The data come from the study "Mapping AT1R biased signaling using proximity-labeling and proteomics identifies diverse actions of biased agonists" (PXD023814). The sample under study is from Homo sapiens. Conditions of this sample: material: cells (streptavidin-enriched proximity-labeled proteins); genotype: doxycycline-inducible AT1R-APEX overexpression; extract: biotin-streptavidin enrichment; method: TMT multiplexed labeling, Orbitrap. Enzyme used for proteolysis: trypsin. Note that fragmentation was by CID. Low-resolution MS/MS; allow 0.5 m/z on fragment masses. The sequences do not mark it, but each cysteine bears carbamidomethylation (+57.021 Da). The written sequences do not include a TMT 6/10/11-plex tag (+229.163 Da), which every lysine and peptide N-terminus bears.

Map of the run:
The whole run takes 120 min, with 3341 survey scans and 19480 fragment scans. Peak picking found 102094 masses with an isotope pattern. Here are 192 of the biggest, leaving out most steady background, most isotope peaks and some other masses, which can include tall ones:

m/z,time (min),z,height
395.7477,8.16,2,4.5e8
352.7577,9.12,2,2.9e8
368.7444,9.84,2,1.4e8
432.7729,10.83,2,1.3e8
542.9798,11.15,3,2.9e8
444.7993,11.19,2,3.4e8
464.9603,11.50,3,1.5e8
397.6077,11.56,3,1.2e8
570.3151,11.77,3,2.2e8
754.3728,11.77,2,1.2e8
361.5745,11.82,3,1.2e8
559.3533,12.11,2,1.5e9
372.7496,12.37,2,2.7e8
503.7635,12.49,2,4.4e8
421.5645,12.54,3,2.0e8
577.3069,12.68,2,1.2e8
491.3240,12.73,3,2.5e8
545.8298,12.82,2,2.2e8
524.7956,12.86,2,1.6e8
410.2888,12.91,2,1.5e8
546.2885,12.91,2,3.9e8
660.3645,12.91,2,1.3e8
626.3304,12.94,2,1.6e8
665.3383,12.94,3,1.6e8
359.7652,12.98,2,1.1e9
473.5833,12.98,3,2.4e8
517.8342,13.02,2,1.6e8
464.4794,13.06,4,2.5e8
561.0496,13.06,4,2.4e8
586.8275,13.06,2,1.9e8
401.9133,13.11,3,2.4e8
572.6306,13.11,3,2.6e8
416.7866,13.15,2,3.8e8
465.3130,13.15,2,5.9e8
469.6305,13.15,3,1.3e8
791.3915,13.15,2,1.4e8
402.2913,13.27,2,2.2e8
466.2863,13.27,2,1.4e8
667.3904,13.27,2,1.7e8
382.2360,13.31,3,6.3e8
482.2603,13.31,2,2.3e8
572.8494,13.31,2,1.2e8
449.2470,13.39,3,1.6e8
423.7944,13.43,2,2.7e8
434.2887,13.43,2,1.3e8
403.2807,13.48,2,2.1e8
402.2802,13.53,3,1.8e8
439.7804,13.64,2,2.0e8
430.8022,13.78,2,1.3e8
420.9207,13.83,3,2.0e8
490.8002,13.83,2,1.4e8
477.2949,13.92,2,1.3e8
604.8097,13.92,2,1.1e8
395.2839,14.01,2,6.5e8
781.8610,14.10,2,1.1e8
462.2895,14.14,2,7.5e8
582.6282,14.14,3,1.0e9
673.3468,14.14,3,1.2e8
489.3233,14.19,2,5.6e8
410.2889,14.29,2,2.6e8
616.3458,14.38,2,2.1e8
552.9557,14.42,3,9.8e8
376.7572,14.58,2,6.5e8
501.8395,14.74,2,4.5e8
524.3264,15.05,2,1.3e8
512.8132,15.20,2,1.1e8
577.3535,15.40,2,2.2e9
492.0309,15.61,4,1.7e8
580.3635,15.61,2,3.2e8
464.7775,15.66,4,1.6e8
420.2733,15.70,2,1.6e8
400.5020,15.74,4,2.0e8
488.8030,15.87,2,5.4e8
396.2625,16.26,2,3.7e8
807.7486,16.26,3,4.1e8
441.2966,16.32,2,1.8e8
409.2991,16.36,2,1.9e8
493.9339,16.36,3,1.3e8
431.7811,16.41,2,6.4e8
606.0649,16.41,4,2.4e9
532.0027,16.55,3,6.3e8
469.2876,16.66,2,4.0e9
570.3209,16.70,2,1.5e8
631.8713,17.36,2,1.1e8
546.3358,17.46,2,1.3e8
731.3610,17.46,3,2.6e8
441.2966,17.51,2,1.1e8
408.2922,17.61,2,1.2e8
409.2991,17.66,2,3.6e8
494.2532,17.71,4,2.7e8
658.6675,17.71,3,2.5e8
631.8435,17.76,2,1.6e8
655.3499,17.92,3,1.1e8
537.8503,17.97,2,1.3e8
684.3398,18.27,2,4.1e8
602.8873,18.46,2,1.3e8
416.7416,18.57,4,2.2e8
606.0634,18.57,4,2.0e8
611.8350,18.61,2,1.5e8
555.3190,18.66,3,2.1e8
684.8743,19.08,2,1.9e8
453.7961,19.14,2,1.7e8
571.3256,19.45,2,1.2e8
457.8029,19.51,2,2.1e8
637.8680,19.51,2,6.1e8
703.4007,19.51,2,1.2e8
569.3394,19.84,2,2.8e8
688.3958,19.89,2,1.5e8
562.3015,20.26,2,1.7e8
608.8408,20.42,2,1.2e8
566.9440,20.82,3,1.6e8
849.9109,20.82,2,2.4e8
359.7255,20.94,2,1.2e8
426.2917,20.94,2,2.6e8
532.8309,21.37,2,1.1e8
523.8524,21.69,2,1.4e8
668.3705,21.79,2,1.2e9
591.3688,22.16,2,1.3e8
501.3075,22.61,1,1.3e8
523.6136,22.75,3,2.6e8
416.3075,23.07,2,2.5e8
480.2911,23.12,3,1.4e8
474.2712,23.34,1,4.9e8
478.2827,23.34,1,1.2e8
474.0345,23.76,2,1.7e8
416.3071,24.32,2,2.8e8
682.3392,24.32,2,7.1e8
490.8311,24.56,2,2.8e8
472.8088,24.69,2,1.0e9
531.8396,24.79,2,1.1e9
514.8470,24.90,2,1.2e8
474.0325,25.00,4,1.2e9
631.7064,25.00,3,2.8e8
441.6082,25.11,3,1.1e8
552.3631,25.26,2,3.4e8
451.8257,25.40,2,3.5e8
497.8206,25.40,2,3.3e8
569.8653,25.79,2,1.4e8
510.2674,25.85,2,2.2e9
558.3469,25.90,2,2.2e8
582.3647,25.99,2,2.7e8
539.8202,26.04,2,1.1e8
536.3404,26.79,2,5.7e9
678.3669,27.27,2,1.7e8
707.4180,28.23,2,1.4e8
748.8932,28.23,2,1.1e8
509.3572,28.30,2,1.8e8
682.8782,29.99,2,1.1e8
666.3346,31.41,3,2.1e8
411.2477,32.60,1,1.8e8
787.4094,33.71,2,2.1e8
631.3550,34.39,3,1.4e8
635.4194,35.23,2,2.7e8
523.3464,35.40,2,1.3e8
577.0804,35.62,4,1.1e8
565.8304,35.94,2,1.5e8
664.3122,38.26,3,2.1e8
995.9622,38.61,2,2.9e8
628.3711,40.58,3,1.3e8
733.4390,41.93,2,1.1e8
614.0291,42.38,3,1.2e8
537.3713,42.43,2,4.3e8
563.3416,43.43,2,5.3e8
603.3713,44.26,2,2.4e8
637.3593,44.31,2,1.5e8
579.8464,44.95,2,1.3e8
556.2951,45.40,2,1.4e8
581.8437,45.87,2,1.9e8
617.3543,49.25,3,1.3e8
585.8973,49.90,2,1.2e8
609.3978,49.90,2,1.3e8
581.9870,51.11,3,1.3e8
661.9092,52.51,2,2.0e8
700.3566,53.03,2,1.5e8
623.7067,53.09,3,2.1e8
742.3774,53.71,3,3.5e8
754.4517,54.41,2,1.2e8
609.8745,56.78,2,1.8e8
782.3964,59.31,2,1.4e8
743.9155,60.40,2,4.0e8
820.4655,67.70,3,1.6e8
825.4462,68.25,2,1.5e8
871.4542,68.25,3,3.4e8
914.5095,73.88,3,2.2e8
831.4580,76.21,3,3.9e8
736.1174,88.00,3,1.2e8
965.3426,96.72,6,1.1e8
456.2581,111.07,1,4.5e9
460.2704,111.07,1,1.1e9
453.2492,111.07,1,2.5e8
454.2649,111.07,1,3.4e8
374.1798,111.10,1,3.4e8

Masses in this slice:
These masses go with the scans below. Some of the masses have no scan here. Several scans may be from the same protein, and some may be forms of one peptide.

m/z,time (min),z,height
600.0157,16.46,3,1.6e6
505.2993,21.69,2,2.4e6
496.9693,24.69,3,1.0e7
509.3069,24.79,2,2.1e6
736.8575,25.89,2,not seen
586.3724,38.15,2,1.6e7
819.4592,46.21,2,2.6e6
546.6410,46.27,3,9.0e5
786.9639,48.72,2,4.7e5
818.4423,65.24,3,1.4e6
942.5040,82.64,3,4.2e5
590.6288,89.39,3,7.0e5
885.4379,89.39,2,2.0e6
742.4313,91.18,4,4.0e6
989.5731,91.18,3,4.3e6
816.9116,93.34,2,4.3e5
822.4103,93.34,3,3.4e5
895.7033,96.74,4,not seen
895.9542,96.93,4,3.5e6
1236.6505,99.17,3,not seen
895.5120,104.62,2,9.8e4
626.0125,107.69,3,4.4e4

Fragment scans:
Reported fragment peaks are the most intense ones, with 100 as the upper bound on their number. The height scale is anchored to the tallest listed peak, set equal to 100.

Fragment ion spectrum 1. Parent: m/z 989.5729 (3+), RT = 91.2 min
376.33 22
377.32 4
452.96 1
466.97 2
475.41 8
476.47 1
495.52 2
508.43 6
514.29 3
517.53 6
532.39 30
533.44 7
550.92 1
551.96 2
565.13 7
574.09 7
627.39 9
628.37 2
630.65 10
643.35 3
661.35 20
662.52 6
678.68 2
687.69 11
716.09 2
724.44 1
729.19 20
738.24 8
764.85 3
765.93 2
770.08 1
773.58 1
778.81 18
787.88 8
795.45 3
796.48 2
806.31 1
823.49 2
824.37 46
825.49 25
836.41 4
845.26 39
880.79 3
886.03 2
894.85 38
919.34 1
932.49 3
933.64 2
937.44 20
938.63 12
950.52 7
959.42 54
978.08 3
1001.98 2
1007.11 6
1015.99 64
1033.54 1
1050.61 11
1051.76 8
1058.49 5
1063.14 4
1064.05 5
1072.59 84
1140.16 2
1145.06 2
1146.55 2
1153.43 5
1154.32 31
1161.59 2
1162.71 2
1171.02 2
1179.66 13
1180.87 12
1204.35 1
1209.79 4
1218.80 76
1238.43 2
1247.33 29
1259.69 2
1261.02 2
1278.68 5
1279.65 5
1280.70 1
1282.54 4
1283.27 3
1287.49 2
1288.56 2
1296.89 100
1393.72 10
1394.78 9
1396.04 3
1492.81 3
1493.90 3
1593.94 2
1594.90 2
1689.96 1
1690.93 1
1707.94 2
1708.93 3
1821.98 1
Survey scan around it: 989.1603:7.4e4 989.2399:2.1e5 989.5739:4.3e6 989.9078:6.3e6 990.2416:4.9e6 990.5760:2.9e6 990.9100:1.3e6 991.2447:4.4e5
Interpreted peaks:
* 376.33 = y(1)
* 475.41 = y(2)
* 532.39 = y(3)
* 661.35 = y(4)
* 824.37 = y(5)
* 937.44 = y(6)
* 1050.61 = y(7)
* 1179.66 = y(8)
* 1278.68 = y(9)
* 1393.72 = y(10)
* 1492.81 = y(11)
* 1707.94 = y(13)
* 627.39 = b(4)
* 724.44 = b(5)
* 795.45 = b(6)
* 932.49 = b(7)
* 1259.69 = b(10)
* 630.65 = b(10) 2+
* 687.69 = b(11) 2+
* 845.26 = b(14) 2+
* 894.85 = b(15) 2+
* 959.42 = b(16) 2+
* 1015.99 = b(17) 2+
* 1072.59 = b(18) 2+
* 643.35 = y(4)-H2O
* 729.19 = b(12)-H2O 2+
* 1063.14 = b(18)-H2O 2+
* 778.81 = b(13)-H2O 2+ or b(13)-NH3 2+
* 377.32 = y(1) 13C
* 476.47 = y(2) 13C
* 533.44 = y(3) 13C
* 628.37 = b(4) 13C
* 662.52 = y(4) 13C
* 796.48 = b(6) 13C
* 825.49 = y(5) 13C
* 933.64 = b(7) 13C
* 938.63 = y(6) 13C
* 1051.76 = y(7) 13C
* 1279.65 = y(9) 13C
* 1394.78 = y(10) 13C
* 1493.90 = y(11) 13C
* 1708.93 = y(13) 13C
Candidate: GQVLPAHTLLNTVDVELIYEGVK
Confidence: 99%

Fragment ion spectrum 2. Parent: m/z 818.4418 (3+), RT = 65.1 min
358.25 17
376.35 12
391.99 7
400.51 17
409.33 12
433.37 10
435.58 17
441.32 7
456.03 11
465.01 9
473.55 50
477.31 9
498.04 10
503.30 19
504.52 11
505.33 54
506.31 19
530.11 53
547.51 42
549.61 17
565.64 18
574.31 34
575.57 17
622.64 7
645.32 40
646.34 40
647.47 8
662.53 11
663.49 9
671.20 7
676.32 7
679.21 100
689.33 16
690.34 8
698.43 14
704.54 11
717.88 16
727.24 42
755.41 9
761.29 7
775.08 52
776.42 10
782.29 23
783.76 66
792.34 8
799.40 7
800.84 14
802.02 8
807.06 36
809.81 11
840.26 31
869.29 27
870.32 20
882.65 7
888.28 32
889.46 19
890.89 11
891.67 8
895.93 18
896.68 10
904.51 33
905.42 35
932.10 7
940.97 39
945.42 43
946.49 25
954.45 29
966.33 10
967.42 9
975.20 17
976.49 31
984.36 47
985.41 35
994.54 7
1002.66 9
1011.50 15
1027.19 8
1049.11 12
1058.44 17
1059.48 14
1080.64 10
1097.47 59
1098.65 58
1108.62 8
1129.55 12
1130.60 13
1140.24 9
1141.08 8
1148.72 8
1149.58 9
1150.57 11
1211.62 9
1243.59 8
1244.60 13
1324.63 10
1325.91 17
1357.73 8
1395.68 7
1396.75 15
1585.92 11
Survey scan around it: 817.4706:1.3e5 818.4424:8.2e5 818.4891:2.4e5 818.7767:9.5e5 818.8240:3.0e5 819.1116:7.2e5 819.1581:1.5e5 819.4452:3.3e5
Interpreted peaks:
* 503.30 = y(4)
* 645.32 = y(6)
* 782.29 = y(7)
* 391.99 = y(7) 2+
* 869.29 = y(8)
* 984.36 = y(9)
* 1097.47 = y(10)
* 549.61 = y(10) 2+
* 1324.63 = y(12)
* 1395.68 = y(13)
* 698.43 = y(13) 2+
* 882.65 = y(16) 2+
* 975.20 = y(18) 2+
* 358.25 = b(1)
* 505.33 = b(2)
* 689.33 = b(4)
* 945.42 = b(6)
* 1058.44 = b(7)
* 1129.55 = b(8)
* 1243.59 = b(9)
* 679.21 = b(10) 2+
* 905.42 = b(14) 2+
* 940.97 = b(15) 2+
* 976.49 = b(16) 2+
* 1140.24 = b(19) 2+
* 671.20 = b(4)-H2O
* 799.40 = b(5)-H2O
* 783.76 = b(12)-H2O 2+
* 895.93 = b(14)-H2O 2+
* 477.31 = a(2)
* 574.31 = y(5) or a(3)
* 506.31 = b(2) 13C
* 690.34 = b(4) 13C
* 946.49 = b(6) 13C
* 985.41 = y(9) 13C
* 1059.48 = b(7) 13C
Candidate: QFPSQQIANILDSHAATLNR
Confidence: 99%

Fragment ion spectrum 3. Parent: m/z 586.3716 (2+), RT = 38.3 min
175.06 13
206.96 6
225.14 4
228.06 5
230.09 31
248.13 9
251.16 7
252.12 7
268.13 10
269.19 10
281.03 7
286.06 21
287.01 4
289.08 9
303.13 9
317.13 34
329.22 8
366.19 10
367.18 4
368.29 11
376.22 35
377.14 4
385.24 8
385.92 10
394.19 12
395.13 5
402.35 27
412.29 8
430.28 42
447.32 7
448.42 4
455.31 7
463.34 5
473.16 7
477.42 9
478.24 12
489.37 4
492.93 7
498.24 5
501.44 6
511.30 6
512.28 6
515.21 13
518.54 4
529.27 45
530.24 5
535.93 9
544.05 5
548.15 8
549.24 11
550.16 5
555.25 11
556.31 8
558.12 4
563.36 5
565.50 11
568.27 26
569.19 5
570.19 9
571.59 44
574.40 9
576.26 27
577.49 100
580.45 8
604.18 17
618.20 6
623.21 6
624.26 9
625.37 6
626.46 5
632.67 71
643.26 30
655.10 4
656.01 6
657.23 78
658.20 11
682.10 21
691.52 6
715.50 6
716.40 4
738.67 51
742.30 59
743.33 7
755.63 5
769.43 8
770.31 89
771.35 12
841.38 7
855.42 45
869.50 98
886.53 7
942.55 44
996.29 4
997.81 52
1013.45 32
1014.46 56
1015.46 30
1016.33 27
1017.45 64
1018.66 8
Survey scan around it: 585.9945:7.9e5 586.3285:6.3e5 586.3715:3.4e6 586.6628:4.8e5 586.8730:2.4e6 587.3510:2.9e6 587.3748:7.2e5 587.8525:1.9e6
Interpreted peaks:
* 175.06 = y(1)
* 303.13 = y(2)
* 515.21 = y(4)
* 643.26 = y(5)
* 742.30 = y(6)
* 855.42 = y(7)
* 317.13 = b(1)
* 430.28 = b(2)
* 529.27 = b(3)
* 657.23 = b(4)
* 770.31 = b(5)
* 869.50 = b(6)
* 286.06 = y(2)-NH3
* 385.24 = y(3)-NH3
* 498.24 = y(4)-NH3
* 412.29 = b(2)-H2O
* 511.30 = b(3)-H2O
* 289.08 = a(1)
* 402.35 = y(3) or a(2)
* 577.49 = parent-H2O 2+
* 530.24 = b(3) 13C
* 658.20 = b(4) 13C
* 743.33 = y(6) 13C
* 771.35 = b(5) 13C
Candidate: SIVQLVQR
Confidence: 99%

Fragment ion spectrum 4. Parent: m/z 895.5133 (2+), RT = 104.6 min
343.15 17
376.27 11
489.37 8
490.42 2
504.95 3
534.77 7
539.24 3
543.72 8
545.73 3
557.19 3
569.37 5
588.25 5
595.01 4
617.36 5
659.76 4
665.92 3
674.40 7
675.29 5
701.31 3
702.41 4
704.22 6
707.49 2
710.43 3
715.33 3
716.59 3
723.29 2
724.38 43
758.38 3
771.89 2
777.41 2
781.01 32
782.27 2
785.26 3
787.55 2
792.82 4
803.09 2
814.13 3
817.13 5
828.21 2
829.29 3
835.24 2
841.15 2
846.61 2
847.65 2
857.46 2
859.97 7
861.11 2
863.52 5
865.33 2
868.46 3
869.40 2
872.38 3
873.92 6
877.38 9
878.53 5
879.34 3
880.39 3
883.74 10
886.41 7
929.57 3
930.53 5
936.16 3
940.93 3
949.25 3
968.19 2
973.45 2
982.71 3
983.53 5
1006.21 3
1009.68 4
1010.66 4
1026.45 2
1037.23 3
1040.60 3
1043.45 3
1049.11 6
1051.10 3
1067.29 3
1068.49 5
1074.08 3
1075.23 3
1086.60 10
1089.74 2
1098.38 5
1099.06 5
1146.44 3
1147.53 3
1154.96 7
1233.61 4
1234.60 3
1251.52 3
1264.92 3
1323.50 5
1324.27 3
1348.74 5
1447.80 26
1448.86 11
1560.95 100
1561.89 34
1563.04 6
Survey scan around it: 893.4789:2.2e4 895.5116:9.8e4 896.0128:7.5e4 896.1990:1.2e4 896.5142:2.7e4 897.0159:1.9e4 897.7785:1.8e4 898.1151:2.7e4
Interpreted peaks:
* 557.19 = y(5)
* 704.22 = y(6)
* 569.37 = b(3)
* 973.45 = b(7)
* 1086.60 = b(8)
* 1233.61 = b(9)
* 1348.74 = b(10)
* 1560.95 = b(12)
* 539.24 = y(5)-H2O
* 868.46 = b(6)-H2O
* 343.15 = y(3) or b(1)
* 1447.80 = y(13) or b(11)
* 1234.60 = b(9) 13C
* 1561.89 = b(12) 13C
Candidate: LILSETSIFDVLPN
Confidence: 99%

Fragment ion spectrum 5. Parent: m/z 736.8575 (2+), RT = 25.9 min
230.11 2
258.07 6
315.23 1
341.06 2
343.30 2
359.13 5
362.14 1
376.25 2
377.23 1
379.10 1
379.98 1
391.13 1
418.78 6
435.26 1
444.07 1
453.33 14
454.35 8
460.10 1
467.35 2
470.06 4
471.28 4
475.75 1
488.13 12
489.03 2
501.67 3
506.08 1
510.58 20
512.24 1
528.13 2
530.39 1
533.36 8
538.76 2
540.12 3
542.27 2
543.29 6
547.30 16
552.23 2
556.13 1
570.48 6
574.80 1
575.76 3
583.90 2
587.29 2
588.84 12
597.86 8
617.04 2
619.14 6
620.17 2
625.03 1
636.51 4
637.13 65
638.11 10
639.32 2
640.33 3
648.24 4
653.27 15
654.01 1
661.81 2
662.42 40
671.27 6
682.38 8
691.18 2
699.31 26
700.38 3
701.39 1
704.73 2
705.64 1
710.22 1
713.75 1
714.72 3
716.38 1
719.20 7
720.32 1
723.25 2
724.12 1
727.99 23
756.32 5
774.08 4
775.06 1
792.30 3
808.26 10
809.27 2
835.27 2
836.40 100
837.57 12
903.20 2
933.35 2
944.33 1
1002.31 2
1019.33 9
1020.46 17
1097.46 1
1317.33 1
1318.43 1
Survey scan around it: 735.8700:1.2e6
Interpreted peaks:
* 540.12 = y(4)
* 637.13 = y(5)
* 774.08 = y(6)
* 1002.31 = y(8)
* 501.67 = y(8) 2+
* 471.28 = b(2)
* 570.48 = b(3)
* 699.31 = b(4)
* 836.40 = b(5)
* 547.30 = b(7) 2+
* 597.86 = b(8) 2+
* 662.42 = b(9) 2+
* 619.14 = y(5)-H2O
* 756.32 = y(6)-H2O
* 453.33 = b(2)-H2O
* 682.38 = b(4)-NH3
* 588.84 = b(8)-H2O 2+
* 653.27 = b(9)-H2O 2+
* 671.27 = a(4)
* 727.99 = parent-H2O 2+
* 620.17 = y(5)-H2O 13C
* 638.11 = y(5) 13C
* 700.38 = b(4) 13C
* 775.06 = y(6) 13C
* 837.57 = b(5) 13C
Candidate: LQVEHPCTEM
Confidence: 99%

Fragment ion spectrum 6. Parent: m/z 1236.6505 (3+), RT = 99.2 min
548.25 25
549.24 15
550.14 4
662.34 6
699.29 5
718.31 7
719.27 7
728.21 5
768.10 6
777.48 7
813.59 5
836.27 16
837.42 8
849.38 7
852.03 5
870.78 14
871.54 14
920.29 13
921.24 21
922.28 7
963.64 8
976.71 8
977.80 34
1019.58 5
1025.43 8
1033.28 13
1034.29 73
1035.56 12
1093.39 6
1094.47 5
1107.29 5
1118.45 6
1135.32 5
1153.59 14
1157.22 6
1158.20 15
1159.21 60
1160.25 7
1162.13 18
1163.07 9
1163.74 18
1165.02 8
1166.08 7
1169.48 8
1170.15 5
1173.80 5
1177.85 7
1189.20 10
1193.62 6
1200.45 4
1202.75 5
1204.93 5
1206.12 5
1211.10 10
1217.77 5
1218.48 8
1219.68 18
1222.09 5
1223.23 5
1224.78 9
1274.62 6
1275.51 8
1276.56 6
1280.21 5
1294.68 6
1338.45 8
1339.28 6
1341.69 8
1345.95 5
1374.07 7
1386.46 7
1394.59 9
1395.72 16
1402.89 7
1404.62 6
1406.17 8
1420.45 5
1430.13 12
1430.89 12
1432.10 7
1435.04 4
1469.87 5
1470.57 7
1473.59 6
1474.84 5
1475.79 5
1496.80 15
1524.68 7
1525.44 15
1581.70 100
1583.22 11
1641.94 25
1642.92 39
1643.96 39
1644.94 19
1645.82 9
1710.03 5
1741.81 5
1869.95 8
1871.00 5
Interpreted peaks:
* 548.25 = y(4)
* 718.31 = y(6)
* 849.38 = y(7)
* 920.29 = y(8)
* 1033.28 = y(9)
* 1274.62 = y(11)
* 1473.59 = y(13)
* 1641.94 = y(15)
* 1869.95 = y(17)
* 699.29 = b(4)
* 836.27 = b(5)
* 1093.39 = b(7)
* 870.78 = b(13) 2+
* 977.80 = b(15) 2+
* 1034.29 = b(16) 2+
* 1153.59 = b(19) 2+
* 1394.59 = b(23) 2+
* 1430.13 = b(24) 2+
* 837.42 = b(5) 13C
* 1094.47 = b(7) 13C
* 1871.00 = y(17) 13C
Candidate: LQVEHPCTEMVADVN(+0.98)LPAAQLQIAMGIPLYR
Confidence: 75%

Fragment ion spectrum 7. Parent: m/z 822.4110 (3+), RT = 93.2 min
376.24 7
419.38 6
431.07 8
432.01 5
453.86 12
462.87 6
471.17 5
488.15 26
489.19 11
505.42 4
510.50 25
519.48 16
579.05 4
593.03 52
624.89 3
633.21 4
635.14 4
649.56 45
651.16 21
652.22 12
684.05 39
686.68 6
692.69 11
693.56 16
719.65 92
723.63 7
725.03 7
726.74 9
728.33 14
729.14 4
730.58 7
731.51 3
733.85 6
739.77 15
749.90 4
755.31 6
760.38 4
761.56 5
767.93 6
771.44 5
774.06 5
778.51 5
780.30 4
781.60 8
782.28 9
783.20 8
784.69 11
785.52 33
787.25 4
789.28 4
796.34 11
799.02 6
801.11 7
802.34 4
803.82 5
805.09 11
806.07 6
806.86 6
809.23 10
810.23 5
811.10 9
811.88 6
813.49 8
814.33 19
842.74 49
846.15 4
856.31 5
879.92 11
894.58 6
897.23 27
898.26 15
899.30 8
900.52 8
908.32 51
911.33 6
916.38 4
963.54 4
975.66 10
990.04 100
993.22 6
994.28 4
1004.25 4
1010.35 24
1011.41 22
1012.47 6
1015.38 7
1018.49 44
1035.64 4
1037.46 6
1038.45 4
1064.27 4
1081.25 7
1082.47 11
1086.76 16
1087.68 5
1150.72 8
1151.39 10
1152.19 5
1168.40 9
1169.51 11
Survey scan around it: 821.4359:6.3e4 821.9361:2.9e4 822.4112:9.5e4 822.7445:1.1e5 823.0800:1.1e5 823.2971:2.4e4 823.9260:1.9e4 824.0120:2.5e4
Interpreted peaks:
* 431.07 = y(3)
* 488.15 = y(4)
* 651.16 = y(5)
* 782.28 = y(6)
* 897.23 = y(7)
* 1010.35 = y(8)
* 1081.25 = y(9)
* 1168.40 = y(10)
* 1037.46 = b(7)
* 519.48 = b(7) 2+
* 593.03 = b(8) 2+
* 649.56 = b(9) 2+
* 692.69 = b(10) 2+
* 728.33 = b(11) 2+
* 842.74 = b(13) 2+
* 908.32 = b(14) 2+
* 1018.49 = b(16) 2+
* 1086.76 = b(17) 2+
* 1150.72 = b(18) 2+
* 684.05 = b(10)-H2O 2+
* 489.19 = y(4) 13C
* 898.26 = y(7) 13C
* 1038.45 = b(7) 13C
Candidate: HNQVESIFLSAIDMYGHQF
Confidence: 99%

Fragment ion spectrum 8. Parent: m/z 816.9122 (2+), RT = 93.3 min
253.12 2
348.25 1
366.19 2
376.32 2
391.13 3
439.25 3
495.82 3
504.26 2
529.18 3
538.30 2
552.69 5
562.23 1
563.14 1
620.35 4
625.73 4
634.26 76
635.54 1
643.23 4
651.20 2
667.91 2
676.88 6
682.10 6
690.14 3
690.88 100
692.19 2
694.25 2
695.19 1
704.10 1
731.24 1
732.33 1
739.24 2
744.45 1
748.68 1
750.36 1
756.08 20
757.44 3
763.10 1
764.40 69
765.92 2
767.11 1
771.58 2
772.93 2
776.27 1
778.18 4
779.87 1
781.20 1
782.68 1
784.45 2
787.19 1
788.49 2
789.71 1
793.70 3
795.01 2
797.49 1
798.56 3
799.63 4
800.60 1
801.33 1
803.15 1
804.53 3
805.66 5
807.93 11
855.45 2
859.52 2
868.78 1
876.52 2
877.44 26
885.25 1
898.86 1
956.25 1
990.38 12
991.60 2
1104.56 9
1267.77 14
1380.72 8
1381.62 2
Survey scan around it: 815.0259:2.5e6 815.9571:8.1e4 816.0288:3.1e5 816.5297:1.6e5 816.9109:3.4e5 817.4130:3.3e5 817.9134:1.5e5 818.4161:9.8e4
Interpreted peaks:
* 366.19 = y(3)
* 529.18 = y(4)
* 643.23 = y(5)
* 756.08 = y(6)
* 778.18 = b(5)
* 877.44 = b(6)
* 990.38 = b(7)
* 1104.56 = b(8)
* 1267.77 = b(9)
* 1380.72 = b(10)
* 859.52 = b(6)-H2O
* 807.93 = parent-H2O 2+
* 1381.62 = b(10) 13C
Candidate: SDMNTVLNYIFS
Confidence: 99%

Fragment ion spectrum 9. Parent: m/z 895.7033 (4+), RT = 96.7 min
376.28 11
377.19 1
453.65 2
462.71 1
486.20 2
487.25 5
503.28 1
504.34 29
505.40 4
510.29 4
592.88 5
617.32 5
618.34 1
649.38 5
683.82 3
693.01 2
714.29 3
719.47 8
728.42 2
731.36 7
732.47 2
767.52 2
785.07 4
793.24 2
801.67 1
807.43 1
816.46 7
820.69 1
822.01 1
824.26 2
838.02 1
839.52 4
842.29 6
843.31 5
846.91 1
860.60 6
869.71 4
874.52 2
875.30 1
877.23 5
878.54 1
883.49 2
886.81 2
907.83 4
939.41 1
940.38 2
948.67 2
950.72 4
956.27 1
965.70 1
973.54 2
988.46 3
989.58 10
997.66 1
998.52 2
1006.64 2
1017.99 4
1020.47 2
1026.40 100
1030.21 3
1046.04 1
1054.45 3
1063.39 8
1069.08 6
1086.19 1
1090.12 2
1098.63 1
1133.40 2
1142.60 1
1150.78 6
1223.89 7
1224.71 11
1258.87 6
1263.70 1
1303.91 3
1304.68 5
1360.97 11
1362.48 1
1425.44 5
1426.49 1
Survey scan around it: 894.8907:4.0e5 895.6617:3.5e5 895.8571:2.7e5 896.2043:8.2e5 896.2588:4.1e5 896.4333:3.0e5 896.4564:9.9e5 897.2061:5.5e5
Relative to scan 7, the neutral mass is about 1114.57 Da heavier. Shared peaks include that scan's b(8) 2+, b(9) 2+, b(10) 2+, b(16) 2+ and b(18) 2+.
Interpreted peaks:
* 376.28 = y(1)
* 504.34 = y(2)
* 617.32 = y(3)
* 731.36 = y(4)
* 860.60 = y(5)
* 973.54 = y(6)
* 883.49 = y(12) 2+
* 1006.64 = y(14) 2+
* 592.88 = b(8) 2+
* 649.38 = b(9) 2+
* 693.01 = b(10) 2+
* 785.07 = b(12) 2+
* 989.58 = b(15) 2+
* 1017.99 = b(16) 2+
* 1150.78 = b(18) 2+
* 1360.97 = b(21) 2+
* 1425.44 = b(22) 2+
* 1026.40 = b(24) 3+
* 377.19 = y(1) 13C
* 505.40 = y(2) 13C
* 618.34 = y(3) 13C
* 732.47 = y(4) 13C
Candidate: HNQVESIFLSAIDMYGHQFCIENLQK
Confidence: 90%

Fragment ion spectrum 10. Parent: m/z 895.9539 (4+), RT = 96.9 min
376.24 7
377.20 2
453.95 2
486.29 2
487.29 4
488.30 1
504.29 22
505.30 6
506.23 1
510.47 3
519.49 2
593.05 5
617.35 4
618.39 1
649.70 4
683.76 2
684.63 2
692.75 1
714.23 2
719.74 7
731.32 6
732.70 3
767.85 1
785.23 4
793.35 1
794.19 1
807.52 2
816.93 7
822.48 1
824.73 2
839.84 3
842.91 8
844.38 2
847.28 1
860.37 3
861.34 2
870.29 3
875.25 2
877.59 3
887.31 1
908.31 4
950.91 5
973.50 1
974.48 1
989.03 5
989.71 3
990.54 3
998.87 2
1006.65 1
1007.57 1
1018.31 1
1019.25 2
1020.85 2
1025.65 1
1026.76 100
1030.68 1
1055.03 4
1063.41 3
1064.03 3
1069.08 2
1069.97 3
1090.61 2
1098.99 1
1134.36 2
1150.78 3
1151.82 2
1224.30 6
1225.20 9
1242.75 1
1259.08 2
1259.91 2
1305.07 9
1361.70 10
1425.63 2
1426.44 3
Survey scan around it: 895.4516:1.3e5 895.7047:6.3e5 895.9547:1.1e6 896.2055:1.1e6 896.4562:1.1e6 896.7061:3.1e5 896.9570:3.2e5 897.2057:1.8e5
Interpreted peaks:
* 376.24 = y(1)
* 504.29 = y(2)
* 617.35 = y(3)
* 989.71 = b(15) 2+
* 1150.78 = b(18) 2+
* 1224.30 = b(19) 2+
* 1026.76 = b(24) 3+
* 486.29 = y(2)-H2O
* 487.29 = y(2)-NH3
* 842.91 = b(13) 2+ or y(19)-H2O 3+
* 377.20 = y(1) 13C
* 488.30 = y(2)-NH3 13C
* 505.30 = y(2) 13C
* 618.39 = y(3) 13C
Candidate: HNQVESIFLSAIDMYGHQFCIEN(+0.98)LQK
Confidence: 35%
Other candidates: HN(+0.98)QVESIFLSAIDMYGHQFCIENLQK, 30%; HNQ(+0.98)VESIFLSAIDMYGHQFCIENLQK, 10%; HNQVESIFLSAIDMYGHQ(+0.98)FCIENLQK, 10%
The site of the modification is ambiguous.

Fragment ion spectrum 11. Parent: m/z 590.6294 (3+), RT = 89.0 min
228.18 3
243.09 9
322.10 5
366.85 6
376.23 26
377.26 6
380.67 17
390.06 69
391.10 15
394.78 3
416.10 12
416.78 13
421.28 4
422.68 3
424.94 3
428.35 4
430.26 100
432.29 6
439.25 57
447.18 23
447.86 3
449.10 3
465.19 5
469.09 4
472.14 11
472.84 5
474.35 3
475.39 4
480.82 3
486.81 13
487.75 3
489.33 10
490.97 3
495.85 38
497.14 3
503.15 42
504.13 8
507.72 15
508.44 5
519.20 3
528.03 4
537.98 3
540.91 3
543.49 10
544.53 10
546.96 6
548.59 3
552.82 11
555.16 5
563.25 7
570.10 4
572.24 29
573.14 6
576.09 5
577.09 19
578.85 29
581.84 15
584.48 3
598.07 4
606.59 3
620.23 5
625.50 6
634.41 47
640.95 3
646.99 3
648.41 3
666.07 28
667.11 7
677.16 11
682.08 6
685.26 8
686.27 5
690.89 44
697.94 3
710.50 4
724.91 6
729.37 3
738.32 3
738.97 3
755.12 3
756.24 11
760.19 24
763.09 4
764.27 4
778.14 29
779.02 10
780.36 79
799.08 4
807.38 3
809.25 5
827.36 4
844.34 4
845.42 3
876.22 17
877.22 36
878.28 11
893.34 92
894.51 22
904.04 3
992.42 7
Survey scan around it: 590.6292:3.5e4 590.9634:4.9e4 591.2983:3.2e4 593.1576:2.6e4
Relative to scan 8, the neutral mass is about 137.06 Da heavier. Recurring here: scan 8's b(5) and b(6). Moved by the same mass: scan 8's y(3) to 503.15 (y(4) here), y(4) to 666.07 (y(5) here), y(5) to 780.36 (y(6) here), y(6) to 893.34 (y(7) here).
Interpreted peaks:
* 243.09 = y(2)
* 390.06 = y(3)
* 503.15 = y(4)
* 666.07 = y(5)
* 780.36 = y(6)
* 893.34 = y(7)
* 447.18 = y(7) 2+
* 992.42 = y(8)
* 563.25 = b(3)
* 677.16 = b(4)
* 778.14 = b(5)
* 877.22 = b(6)
* 439.25 = b(6) 2+
* 495.85 = b(7) 2+
* 552.82 = b(8) 2+
* 634.41 = b(9) 2+
* 690.89 = b(10) 2+
* 760.19 = b(5)-H2O
* 430.26 = b(6)-H2O 2+
* 486.81 = b(7)-H2O 2+
* 391.10 = y(3) 13C
* 504.13 = y(4) 13C
* 667.11 = y(5) 13C
* 779.02 = b(5) 13C
* 878.28 = b(6) 13C
* 894.51 = y(7) 13C
Candidate: SDMNTVLNYIFSH
Confidence: 99%

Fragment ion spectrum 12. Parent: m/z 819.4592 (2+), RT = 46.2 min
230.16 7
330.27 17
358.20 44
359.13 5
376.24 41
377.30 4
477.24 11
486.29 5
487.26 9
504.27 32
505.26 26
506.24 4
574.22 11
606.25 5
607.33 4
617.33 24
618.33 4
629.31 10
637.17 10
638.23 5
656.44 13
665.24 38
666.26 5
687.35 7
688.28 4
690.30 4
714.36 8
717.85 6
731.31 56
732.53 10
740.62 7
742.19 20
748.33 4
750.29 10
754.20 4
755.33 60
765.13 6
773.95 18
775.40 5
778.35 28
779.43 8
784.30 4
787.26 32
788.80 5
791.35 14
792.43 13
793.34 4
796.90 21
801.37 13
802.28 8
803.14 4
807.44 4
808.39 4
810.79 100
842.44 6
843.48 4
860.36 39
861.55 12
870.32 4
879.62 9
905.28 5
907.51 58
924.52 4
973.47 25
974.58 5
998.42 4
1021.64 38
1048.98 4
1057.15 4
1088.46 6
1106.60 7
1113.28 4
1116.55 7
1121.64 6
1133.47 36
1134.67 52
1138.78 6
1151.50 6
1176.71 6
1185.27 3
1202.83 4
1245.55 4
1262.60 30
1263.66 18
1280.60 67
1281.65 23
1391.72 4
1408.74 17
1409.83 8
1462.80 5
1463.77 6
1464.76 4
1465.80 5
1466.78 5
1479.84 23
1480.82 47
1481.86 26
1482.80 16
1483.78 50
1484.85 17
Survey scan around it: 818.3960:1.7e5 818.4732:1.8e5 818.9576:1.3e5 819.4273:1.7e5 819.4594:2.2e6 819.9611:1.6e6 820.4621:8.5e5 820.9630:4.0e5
Compared with scan 9, this peptide measures about 1941.88 Da lighter. Recurring here: scan 9's y(1), y(2), y(3), y(4), y(5) and y(6).
Interpreted peaks:
* 376.24 = y(1)
* 504.27 = y(2)
* 617.33 = y(3)
* 731.31 = y(4)
* 860.36 = y(5)
* 973.47 = y(6)
* 1133.47 = y(7)
* 1280.60 = y(8)
* 358.20 = b(1)
* 505.26 = b(2)
* 665.24 = b(3)
* 778.35 = b(4)
* 907.51 = b(5)
* 1134.67 = b(7)
* 1262.60 = b(8)
* 486.29 = y(2)-H2O
* 714.36 = y(4)-NH3
* 842.44 = y(5)-H2O
* 1245.55 = b(8)-NH3
* 330.27 = a(1)
* 477.24 = a(2)
* 637.17 = a(3)
* 487.26 = b(2)-H2O or y(2)-NH3
* 810.79 = parent-H2O 2+
* 377.30 = y(1) 13C
* 506.24 = b(2) 13C
* 618.33 = y(3) 13C
* 666.26 = b(3) 13C
* 779.43 = b(4) 13C
* 861.55 = y(5) 13C
* 974.58 = y(6) 13C
* 1263.66 = b(8) 13C
* 1281.65 = y(8) 13C
Candidate: QFCIENLQK
Confidence: 99%

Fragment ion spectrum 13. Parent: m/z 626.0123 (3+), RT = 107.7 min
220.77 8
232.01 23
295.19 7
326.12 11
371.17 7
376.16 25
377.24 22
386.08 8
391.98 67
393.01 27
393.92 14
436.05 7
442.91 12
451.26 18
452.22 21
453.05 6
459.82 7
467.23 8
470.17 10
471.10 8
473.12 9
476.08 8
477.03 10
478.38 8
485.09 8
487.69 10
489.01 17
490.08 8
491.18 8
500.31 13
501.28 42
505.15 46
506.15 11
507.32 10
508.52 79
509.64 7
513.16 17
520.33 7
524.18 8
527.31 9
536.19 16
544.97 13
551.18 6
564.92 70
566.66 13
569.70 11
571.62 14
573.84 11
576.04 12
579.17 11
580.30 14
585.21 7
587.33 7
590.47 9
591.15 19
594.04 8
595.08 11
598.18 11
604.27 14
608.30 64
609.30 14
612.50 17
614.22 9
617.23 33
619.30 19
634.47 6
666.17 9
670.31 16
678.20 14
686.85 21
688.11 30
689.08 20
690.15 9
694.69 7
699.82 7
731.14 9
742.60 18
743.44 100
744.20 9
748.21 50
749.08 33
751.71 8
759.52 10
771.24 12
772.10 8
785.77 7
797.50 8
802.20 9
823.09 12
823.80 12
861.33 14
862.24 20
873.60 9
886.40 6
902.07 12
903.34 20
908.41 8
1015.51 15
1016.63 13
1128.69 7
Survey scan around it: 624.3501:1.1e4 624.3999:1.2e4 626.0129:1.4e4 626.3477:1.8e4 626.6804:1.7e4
Interpreted peaks:
* 232.01 = y(2)
* 391.98 = y(3)
* 505.15 = y(4)
* 748.21 = y(6)
* 861.33 = y(7)
* 487.69 = y(8) 2+
* 670.31 = b(4)
* 771.24 = b(5)
* 1015.51 = b(7)
* 508.52 = b(7) 2+
* 1128.69 = b(8)
* 564.92 = b(8) 2+
* 823.09 = b(12) 2+
* 506.15 = y(4) 13C
* 772.10 = b(5) 13C
Candidate: N(+0.98)LLVTMLIDQLCGR
Confidence: 98%

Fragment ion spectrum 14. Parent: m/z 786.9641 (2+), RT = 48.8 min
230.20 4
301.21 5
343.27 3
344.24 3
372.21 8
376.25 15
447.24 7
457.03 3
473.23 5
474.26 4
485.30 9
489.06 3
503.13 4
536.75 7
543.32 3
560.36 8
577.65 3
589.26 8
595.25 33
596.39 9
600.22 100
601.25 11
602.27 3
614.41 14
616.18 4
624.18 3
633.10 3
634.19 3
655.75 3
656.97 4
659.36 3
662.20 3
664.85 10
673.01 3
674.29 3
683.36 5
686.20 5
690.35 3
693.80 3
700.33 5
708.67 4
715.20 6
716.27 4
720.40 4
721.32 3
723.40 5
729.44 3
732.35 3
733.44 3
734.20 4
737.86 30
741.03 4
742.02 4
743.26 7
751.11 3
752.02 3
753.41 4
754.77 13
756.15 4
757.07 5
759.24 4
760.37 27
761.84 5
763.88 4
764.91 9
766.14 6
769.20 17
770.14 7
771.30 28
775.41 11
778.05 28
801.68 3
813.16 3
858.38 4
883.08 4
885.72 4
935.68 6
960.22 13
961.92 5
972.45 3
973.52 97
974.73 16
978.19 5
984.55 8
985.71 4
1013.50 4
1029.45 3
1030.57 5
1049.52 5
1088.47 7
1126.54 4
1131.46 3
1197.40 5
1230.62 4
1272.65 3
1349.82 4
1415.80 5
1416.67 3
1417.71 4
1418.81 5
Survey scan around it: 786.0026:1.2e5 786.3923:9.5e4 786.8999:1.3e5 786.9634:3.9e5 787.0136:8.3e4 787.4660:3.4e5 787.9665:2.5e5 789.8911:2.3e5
Interpreted peaks:
* 376.25 = y(1)
* 447.24 = y(2)
* 560.36 = y(3)
* 659.36 = y(4)
* 973.52 = y(7)
* 1088.47 = y(8)
* 1272.65 = y(10)
* 301.21 = b(1)
* 372.21 = b(2)
* 485.30 = b(3)
* 600.22 = b(4)
* 1013.50 = b(8)
* 1126.54 = b(9)
* 543.32 = y(3)-NH3
* 344.24 = a(2)
* 778.05 = parent-H2O 2+
* 601.25 = b(4) 13C
Candidate: AALDPGCVLAK
Confidence: 99%

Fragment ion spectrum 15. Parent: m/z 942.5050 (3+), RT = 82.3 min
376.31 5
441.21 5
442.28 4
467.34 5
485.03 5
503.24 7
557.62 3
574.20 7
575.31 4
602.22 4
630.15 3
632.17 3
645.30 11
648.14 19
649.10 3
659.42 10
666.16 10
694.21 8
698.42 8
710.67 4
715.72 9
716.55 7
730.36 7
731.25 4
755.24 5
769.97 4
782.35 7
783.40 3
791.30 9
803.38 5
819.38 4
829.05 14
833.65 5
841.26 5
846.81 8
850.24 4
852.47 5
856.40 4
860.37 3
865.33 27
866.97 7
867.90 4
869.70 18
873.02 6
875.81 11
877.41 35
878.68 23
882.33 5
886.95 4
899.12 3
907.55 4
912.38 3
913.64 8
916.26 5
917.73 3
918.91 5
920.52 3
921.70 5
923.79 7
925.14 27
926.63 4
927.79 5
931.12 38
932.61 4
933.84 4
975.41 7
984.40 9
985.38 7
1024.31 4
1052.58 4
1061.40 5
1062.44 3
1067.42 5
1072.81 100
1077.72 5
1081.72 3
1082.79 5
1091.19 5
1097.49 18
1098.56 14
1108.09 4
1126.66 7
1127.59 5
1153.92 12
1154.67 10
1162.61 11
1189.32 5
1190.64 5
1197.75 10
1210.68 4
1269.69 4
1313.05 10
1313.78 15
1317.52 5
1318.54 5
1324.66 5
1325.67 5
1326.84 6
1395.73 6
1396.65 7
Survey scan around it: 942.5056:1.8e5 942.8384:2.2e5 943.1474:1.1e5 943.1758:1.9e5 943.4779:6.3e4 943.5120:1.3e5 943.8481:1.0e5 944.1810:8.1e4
Against scan 2, the neutral mass is about 372.19 Da heavier. Recurring here: that scan's y(4), y(6), y(7), y(9), y(10), y(12), y(13) and y(13) 2+. Moved by the same mass, divided by the ion's charge: that scan's b(1) to 730.36 (b(4) here), b(2) to 877.41 (b(5) here), b(10) 2+ to 865.33 (b(13) 2+ here).
Interpreted peaks:
* 503.24 = y(4)
* 645.30 = y(6)
* 782.35 = y(7)
* 984.40 = y(9)
* 1097.49 = y(10)
* 1210.68 = y(11)
* 1324.66 = y(12)
* 1395.73 = y(13)
* 698.42 = y(13) 2+
* 602.22 = b(3)
* 730.36 = b(4)
* 877.41 = b(5)
* 659.42 = b(9) 2+
* 865.33 = b(13) 2+
* 860.37 = b(5)-NH3
* 731.25 = b(4) 13C
* 783.40 = y(7) 13C
* 985.38 = y(9) 13C
* 1098.56 = y(10) 13C
* 1325.67 = y(12) 13C
Candidate: VLCQFPSQQIANILDSHAATLNR
Confidence: 99%

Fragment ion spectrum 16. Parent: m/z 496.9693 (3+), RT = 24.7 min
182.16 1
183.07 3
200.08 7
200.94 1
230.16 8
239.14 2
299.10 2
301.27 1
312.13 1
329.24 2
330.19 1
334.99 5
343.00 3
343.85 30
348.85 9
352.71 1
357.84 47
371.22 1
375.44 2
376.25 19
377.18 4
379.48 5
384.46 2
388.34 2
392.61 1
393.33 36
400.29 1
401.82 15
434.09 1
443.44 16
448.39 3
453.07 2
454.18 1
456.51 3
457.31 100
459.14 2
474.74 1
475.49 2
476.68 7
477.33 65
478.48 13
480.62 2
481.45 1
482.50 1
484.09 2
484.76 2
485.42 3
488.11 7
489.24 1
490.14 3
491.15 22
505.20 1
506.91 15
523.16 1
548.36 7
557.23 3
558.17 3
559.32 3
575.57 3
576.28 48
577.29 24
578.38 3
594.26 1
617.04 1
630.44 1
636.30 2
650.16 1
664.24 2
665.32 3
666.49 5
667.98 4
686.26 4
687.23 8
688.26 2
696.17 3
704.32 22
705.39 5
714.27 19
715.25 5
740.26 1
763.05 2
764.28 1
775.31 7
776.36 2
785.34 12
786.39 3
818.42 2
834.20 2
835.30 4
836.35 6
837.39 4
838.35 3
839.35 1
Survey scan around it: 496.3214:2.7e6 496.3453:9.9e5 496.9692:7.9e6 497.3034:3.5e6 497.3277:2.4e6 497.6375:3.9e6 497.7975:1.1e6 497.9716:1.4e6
Interpreted peaks:
* 376.25 = y(1)
* 477.33 = y(2)
* 576.28 = y(3)
* 704.32 = y(4)
* 775.31 = y(5)
* 388.34 = y(5) 2+
* 490.14 = b(2)
* 714.27 = b(4)
* 357.84 = b(4) 2+
* 785.34 = b(5)
* 393.33 = b(5) 2+
* 457.31 = b(6) 2+
* 506.91 = b(7) 2+
* 557.23 = b(8) 2+
* 687.23 = y(4)-NH3
* 343.85 = y(4)-H2O 2+
* 348.85 = b(4)-H2O 2+
* 377.18 = y(1) 13C
* 478.48 = y(2) 13C
* 688.26 = y(4)-NH3 13C
* 705.39 = y(4) 13C
* 715.25 = b(4) 13C
* 776.36 = y(5) 13C
* 786.39 = b(5) 13C
Candidate: IFSHAQVTK
Confidence: 99%

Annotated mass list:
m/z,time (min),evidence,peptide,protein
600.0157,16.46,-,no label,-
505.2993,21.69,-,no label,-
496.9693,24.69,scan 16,IFSHAQVTK,ACACA
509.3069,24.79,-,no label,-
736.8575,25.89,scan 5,LQVEHPCTEM,ACACA (or a close relative)
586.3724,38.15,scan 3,SIVQLVQR,ACACA (or a close relative)
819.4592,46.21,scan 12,QFCIENLQK,ACACA
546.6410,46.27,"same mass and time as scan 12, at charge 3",QFCIENLQK,ACACA
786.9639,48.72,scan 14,AALDPGCVLAK,ACACA
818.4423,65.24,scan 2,QFPSQQIANILDSHAATLNR,ACACA
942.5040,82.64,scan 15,VLCQFPSQQIANILDSHAATLNR,ACACA
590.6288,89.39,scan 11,SDMNTVLNYIFSH,ACACA
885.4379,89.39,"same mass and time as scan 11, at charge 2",SDMNTVLNYIFSH,ACACA
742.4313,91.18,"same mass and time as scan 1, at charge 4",GQVLPAHTLLNTVDVELIYEGVK,ACACA
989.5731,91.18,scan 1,GQVLPAHTLLNTVDVELIYEGVK,ACACA
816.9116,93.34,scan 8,SDMNTVLNYIFS,ACACA
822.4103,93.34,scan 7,HNQVESIFLSAIDMYGHQF,ACACA (or a close relative)
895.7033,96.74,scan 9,HNQVESIFLSAIDMYGHQFCIENLQK,ACACA
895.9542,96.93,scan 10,HNQVESIFLSAIDMYGHQFCIEN(+0.98)LQK (site uncertain),ACACA
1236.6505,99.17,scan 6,LQVEHPCTEMVADVN(+0.98)LPAAQLQIAMGIPLYR (uncertain),"ACACA, if the peptide is right"
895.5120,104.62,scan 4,LILSETSIFDVLPN,ACACA
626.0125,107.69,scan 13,N(+0.98)LLVTMLIDQLCGR,ACACA

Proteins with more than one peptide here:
- Scans 1, 2, 3, 4, 5, 7, 8, 9, 10, 11, 12, 13, 14, 15 and 16: 14 peptides of Acetyl-CoA carboxylase 1 (ACACA, Q13085). These scans cover residues 442-451, 658-680, 807-817, 932-954, 967-974, 1019-1036, 1038-1051 and 1097-1136 of its 2346 residues. 3 of the peptides could also come from a close relative. Scan 6 may belong here too.